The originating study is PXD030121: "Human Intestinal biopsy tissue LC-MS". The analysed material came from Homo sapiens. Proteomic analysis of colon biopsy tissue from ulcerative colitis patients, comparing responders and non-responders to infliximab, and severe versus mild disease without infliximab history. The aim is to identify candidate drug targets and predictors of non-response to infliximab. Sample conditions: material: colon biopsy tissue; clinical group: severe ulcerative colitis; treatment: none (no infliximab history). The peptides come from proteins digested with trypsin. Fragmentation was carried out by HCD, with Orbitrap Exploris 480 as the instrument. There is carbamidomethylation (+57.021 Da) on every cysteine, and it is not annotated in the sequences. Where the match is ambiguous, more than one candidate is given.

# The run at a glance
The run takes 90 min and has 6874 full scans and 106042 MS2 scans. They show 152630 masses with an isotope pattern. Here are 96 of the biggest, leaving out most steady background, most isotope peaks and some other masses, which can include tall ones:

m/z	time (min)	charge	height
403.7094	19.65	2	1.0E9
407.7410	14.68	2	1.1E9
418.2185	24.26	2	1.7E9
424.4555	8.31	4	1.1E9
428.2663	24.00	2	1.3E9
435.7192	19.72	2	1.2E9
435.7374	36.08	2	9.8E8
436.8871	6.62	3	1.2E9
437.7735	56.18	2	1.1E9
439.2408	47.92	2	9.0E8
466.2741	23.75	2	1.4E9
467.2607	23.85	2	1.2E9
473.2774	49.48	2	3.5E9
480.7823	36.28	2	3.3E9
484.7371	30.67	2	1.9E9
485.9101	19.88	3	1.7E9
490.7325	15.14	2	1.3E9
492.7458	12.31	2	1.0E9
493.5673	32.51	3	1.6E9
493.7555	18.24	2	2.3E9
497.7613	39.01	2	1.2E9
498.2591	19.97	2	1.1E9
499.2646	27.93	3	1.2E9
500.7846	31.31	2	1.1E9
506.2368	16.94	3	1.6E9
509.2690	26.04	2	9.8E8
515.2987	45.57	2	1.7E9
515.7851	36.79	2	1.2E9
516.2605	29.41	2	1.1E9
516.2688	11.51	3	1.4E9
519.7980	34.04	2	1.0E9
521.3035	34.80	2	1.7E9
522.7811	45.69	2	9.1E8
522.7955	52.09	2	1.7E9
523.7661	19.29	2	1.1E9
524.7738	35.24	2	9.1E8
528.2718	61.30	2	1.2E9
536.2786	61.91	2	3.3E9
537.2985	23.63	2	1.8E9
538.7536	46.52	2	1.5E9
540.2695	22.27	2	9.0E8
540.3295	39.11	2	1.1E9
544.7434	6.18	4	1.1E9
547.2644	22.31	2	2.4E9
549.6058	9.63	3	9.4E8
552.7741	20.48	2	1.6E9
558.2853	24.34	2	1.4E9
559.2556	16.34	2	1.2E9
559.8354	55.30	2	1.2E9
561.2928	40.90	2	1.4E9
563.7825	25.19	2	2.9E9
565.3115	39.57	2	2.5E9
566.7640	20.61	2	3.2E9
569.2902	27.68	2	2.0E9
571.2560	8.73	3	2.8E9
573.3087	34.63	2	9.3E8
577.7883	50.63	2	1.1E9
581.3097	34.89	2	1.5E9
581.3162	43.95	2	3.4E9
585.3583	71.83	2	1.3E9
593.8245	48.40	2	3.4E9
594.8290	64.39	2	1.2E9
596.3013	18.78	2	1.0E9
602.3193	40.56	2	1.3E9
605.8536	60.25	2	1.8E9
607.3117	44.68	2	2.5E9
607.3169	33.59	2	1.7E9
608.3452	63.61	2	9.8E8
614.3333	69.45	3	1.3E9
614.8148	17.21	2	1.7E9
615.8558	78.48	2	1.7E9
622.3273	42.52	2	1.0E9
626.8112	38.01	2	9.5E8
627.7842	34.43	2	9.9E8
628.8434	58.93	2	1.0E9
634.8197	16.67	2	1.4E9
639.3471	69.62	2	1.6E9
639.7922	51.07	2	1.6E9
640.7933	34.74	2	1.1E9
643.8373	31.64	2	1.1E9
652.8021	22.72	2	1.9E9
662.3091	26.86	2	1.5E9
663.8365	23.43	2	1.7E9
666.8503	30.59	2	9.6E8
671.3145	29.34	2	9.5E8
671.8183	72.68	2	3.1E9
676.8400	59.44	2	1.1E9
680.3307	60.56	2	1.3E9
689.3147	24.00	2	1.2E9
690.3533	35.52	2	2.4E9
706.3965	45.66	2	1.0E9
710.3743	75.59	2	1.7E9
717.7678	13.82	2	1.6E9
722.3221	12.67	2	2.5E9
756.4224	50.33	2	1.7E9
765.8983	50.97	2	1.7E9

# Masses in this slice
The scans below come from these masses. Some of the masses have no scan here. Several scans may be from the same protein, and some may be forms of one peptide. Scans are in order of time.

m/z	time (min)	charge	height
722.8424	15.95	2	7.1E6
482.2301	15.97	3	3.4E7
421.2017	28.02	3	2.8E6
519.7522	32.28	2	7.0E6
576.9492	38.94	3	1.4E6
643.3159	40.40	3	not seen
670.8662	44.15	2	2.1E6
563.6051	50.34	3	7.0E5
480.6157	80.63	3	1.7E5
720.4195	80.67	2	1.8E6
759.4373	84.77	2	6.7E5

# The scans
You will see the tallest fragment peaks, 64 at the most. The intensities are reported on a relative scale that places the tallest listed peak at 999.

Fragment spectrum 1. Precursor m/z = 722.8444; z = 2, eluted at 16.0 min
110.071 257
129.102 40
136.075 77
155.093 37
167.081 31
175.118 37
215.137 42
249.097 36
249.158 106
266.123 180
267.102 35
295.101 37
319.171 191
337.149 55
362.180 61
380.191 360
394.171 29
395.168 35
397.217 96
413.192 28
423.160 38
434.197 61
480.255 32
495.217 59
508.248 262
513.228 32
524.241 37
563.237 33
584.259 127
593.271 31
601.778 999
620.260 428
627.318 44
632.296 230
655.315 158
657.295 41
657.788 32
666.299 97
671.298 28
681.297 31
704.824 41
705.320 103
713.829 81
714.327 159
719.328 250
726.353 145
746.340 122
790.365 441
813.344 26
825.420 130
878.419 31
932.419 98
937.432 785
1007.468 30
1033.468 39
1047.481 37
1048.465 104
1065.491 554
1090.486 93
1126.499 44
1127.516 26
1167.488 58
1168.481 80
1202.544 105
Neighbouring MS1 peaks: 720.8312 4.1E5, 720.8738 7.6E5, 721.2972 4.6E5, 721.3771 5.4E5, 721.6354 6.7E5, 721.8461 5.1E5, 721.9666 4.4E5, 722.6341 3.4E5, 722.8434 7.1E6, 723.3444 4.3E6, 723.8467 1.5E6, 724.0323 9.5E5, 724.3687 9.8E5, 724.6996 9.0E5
Candidate peptides:
  LEHQFAVGEDSGR, probability 99%
Peak identities: 110.071 immonium H; 175.118 y1; 215.137 a2; 266.123 int HQ; 319.171 y3; 362.180 b3-H2O; 380.191 b3; 395.168 int EHQ; 413.192 int HQF; 434.197 y4; 480.255 a4; 508.248 b4; 524.241 y10-H2O^2; 563.237 y5; 601.778 y11^2; 620.260 y6; 627.318 a5; 655.315 b5; 657.295 y12-H2O^2; 657.788 y12-NH3^2; 666.299 y12^2; 713.829 precursor-H2O^2; 714.327 precursor-NH3^2; 719.328 y7; 726.353 b6; 790.365 y8; 825.420 b7; 937.432 y9; 1047.481 y10-H2O; 1048.465 y10-NH3; 1065.491 y10; 1202.544 y11

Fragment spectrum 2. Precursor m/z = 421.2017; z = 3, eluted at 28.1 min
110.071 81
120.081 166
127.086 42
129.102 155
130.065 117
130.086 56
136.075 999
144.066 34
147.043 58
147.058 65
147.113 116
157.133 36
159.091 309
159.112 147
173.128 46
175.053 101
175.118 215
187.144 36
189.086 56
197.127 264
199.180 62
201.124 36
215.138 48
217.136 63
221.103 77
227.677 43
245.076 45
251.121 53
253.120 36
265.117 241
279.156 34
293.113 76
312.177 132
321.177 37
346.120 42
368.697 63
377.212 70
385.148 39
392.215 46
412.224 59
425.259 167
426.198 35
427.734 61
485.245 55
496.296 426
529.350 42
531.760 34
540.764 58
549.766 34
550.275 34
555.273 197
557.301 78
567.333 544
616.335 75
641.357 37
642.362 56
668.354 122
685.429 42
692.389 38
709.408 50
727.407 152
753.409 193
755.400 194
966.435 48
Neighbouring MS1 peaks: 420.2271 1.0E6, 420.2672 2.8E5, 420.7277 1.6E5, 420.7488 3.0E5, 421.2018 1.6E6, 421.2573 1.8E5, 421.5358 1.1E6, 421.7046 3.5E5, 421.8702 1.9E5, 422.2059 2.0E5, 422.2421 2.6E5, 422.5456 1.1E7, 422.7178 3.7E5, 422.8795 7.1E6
Candidate peptides:
  YEDTWAALHR, probability 99%
Peak identities: 110.071 immonium H; 136.075 immonium Y; 159.091 immonium W; 175.118 y1; 245.076 int ED; 265.117 a2; 293.113 b2; 312.177 y2; 346.120 int EDT; 368.697 y6-NH3^2; 377.212 y6^2; 425.259 y3; 427.734 y7^2; 485.245 y8^2; 496.296 y4; 540.764 y9-H2O^2; 549.766 y9^2; 567.333 y5; 753.409 y6

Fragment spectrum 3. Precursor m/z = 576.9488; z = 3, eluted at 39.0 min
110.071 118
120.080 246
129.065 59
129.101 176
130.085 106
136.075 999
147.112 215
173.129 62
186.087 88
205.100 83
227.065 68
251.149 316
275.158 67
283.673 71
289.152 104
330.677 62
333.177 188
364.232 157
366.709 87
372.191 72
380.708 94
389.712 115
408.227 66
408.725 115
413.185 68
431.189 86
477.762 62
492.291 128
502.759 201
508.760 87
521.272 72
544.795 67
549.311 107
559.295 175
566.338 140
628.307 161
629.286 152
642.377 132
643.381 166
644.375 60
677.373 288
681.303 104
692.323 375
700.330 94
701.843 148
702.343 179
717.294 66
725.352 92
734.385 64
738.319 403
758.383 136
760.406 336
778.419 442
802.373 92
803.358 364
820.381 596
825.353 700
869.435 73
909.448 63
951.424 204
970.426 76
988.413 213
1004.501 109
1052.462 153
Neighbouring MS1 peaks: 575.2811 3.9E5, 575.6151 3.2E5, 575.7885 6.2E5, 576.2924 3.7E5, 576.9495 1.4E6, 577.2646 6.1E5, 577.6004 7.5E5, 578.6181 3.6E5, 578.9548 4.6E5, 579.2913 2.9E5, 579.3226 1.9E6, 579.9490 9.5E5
Candidate peptides:
  LHLQGQTMQDPFGEK, probability 99%
Peak identities: 110.071 immonium H; 120.080 immonium F; 129.101 y1-H2O; 130.085 y1-NH3; 147.112 y1; 186.087 int QG; 251.149 b2; 275.158 b5^2; 289.152 y5^2; 330.677 b6-NH3^2; 333.177 y3; 364.232 b3; 380.708 b7-H2O^2; 389.712 b7^2; 431.189 int PFGE; 492.291 b4; 549.311 b5; 677.373 b6; 692.323 y6; 760.406 b7-H2O; 778.419 b7; 802.373 y7-H2O; 803.358 y7-NH3; 820.381 y7; 909.448 b8; 951.424 y8; 1052.462 y9
Likely interfering peptide: ASLNGADIYSGCCTLK, charge 3, m/z 577.26; its peaks: 521.272 y4; 629.286 b7; 681.303 y5; 825.353 y7; 988.413 y8

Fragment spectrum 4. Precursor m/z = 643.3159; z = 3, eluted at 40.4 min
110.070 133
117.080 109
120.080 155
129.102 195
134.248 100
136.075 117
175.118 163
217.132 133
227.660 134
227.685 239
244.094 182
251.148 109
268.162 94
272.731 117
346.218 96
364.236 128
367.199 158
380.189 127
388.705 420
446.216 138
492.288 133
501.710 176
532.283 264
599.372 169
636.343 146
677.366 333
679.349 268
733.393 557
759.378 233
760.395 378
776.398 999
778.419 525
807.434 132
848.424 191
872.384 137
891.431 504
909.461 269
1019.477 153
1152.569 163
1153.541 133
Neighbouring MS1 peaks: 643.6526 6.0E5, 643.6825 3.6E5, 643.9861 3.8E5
Compared with scan 3, the neutral mass is about 199.10 Da heavier. Shared peaks include that scan's b2, b3, b4, b6, b7 and b8. Shifted by that mass, divided by the ion's charge: that scan's y1 to 346.218 (y2 here), y3 to 532.283 (y4 here), y5^2 to 388.705 (y6^2 here), y6 to 891.431 (y7 here), y7 to 1019.477 (y8 here).
Candidate peptides:
  LHLQGQTMQDPFGEK(+43.01)R, probability 90%
Peak identities: 110.070 immonium H; 120.080 immonium F; 175.118 y1; 244.094 int QD; 251.148 b2; 346.218 y2; 364.236 b3; 380.189 y6-NH3^2; 388.705 y6^2; 446.216 y7^2; 492.288 b4; 532.283 y4; 677.366 b6; 679.349 y5; 759.378 y6-NH3; 760.395 b7-H2O; 776.398 y6; 778.419 b7; 891.431 y7; 909.461 b8; 1019.477 y8

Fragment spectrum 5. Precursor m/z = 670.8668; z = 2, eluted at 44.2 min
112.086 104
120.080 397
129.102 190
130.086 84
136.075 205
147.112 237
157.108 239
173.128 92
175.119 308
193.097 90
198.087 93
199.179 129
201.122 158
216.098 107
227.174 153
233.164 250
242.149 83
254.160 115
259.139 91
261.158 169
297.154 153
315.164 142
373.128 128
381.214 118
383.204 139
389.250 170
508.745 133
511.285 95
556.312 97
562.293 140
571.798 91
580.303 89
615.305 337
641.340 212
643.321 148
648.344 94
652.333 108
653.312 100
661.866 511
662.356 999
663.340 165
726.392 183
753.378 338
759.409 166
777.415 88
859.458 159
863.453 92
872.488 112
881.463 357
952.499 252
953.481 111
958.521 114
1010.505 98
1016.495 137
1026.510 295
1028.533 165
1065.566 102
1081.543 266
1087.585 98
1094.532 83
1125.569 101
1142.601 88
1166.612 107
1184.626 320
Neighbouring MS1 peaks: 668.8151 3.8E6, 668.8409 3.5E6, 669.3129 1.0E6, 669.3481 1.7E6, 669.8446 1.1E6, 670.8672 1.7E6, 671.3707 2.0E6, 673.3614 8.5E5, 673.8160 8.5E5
Candidate peptides:
  RPEVPFPEITR, probability 99%
Peak identities: 112.086 immonium R-NH3; 120.080 immonium F; 157.108 y1-H2O; 175.119 y1; 254.160 b2; 259.139 y2-NH3; 383.204 b3; 389.250 y3; 562.293 b5-NH3; 661.866 precursor-H2O^2; 662.356 precursor-NH3^2; 726.392 b6; 859.458 y7; 952.499 b8; 958.521 y8; 1065.566 b9; 1087.585 y9; 1166.612 b10; 1184.626 y10

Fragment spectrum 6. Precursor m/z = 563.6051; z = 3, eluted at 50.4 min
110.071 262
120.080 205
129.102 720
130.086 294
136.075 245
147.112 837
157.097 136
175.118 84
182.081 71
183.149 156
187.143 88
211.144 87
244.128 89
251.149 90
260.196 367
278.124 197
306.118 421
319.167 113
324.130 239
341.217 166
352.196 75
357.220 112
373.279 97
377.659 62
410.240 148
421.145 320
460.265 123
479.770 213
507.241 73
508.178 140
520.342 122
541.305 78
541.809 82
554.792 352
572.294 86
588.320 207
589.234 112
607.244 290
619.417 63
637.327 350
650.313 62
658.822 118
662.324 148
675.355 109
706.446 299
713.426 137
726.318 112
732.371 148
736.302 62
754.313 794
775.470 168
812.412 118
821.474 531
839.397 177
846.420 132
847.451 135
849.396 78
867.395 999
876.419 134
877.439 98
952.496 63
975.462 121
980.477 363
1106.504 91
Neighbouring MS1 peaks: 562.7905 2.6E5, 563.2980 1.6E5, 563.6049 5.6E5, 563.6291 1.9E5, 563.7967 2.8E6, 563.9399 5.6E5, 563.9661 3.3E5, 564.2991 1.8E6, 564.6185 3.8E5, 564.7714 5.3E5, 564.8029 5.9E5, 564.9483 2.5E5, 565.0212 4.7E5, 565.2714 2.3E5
Candidate peptides:
  GVSEPLMENGSGAWVR, probability 99%
Peak identities: 129.102 a2; 157.097 b2; 175.118 y1; 244.128 b3; 460.265 y3; 588.320 y5; 650.313 y12-NH3^2; 658.822 y12^2; 675.355 y6; 732.371 y7; 846.420 y8; 975.462 y9; 1106.504 y10

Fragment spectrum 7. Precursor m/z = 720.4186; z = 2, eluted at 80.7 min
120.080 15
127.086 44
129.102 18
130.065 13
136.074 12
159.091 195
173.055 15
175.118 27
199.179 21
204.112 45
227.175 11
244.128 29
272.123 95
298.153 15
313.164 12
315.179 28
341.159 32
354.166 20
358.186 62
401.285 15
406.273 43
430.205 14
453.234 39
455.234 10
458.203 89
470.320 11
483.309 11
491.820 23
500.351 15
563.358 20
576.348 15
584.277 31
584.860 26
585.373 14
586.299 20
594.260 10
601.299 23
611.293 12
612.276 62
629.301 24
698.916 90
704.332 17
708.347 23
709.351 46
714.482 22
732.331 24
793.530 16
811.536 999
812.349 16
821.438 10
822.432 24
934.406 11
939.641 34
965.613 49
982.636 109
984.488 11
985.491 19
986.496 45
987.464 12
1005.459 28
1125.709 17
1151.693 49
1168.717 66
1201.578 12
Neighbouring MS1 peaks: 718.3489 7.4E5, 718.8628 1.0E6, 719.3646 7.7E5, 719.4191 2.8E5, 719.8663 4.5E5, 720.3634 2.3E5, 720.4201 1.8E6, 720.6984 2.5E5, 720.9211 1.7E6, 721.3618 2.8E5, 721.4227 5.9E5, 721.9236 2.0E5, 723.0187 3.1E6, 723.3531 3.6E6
Candidate peptides:
  DGVWK(+43.01)PTLVILR, probability 90%
Peak identities: 159.091 immonium W; 173.055 b2; 175.118 y1; 199.179 int IL-CO; 227.175 int IL; 244.128 a3; 272.123 b3; 358.186 int WK(+43.01); 401.285 y3; 406.273 y7^2; 430.205 a4; 458.203 b4; 483.309 y8-NH3^2; 491.820 y8^2; 500.351 y4; 576.348 y9-NH3^2; 584.860 y9^2; 611.293 b5-H2O; 612.276 b5-NH3; 629.301 b5; 708.347 b6-H2O; 714.482 y6; 793.530 y7-H2O; 811.536 y7; 965.613 y8-NH3; 982.636 y8; 1151.693 y9-NH3; 1168.717 y9

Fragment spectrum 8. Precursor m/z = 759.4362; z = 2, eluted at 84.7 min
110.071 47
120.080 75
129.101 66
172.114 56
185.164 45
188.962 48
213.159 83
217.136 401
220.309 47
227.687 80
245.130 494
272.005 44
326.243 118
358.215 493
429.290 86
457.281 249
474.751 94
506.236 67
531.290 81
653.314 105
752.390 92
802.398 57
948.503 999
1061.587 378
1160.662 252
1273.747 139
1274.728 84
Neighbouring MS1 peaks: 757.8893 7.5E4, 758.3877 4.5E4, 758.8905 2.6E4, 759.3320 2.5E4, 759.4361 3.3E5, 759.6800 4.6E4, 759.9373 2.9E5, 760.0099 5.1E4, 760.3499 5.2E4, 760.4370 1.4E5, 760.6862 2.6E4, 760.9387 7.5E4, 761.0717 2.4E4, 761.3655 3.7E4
Candidate peptides:
  MILVLPVVFETEK, probability 99%
Peak identities: 120.080 immonium F; 129.101 y1-H2O; 185.164 int LV-CO; 213.159 int LV; 217.136 a2; 245.130 b2; 326.243 int ILV; 358.215 b3; 429.290 a4; 457.281 b4; 474.751 y8^2; 506.236 y4; 531.290 y9^2; 653.314 y5; 752.390 y6; 948.503 y8; 1061.587 y9; 1160.662 y10; 1273.747 y11

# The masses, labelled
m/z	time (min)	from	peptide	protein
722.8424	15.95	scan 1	LEHQFAVGEDSGR	MAN2B1
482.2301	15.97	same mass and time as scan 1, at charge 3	LEHQFAVGEDSGR	MAN2B1
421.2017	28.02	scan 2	YEDTWAALHR	DTNBP1
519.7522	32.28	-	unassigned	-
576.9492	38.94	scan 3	LHLQGQTMQDPFGEK	UBE2Z
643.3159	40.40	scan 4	LHLQGQTMQDPFGEK(+43.01)R	UBE2Z
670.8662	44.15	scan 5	RPEVPFPEITR	HMG20A
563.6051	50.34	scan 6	GVSEPLMENGSGAWVR	MAN2B1
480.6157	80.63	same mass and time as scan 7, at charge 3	DGVWK(+43.01)PTLVILR	ARPC1A
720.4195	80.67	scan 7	DGVWK(+43.01)PTLVILR	ARPC1A
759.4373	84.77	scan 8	MILVLPVVFETEK	TOMM22

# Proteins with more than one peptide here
- Scans 1 and 6: 2 peptides of Lysosomal alpha-mannosidase (MAN2B1, O00754). These scans cover residues 824-839 and 917-929 of its 1011 residues.
- Scans 3 and 4: 2 peptides of Ubiquitin-conjugating enzyme E2 Z (UBE2Z, Q9H832). These scans cover residues 290-305 of its 354 residues.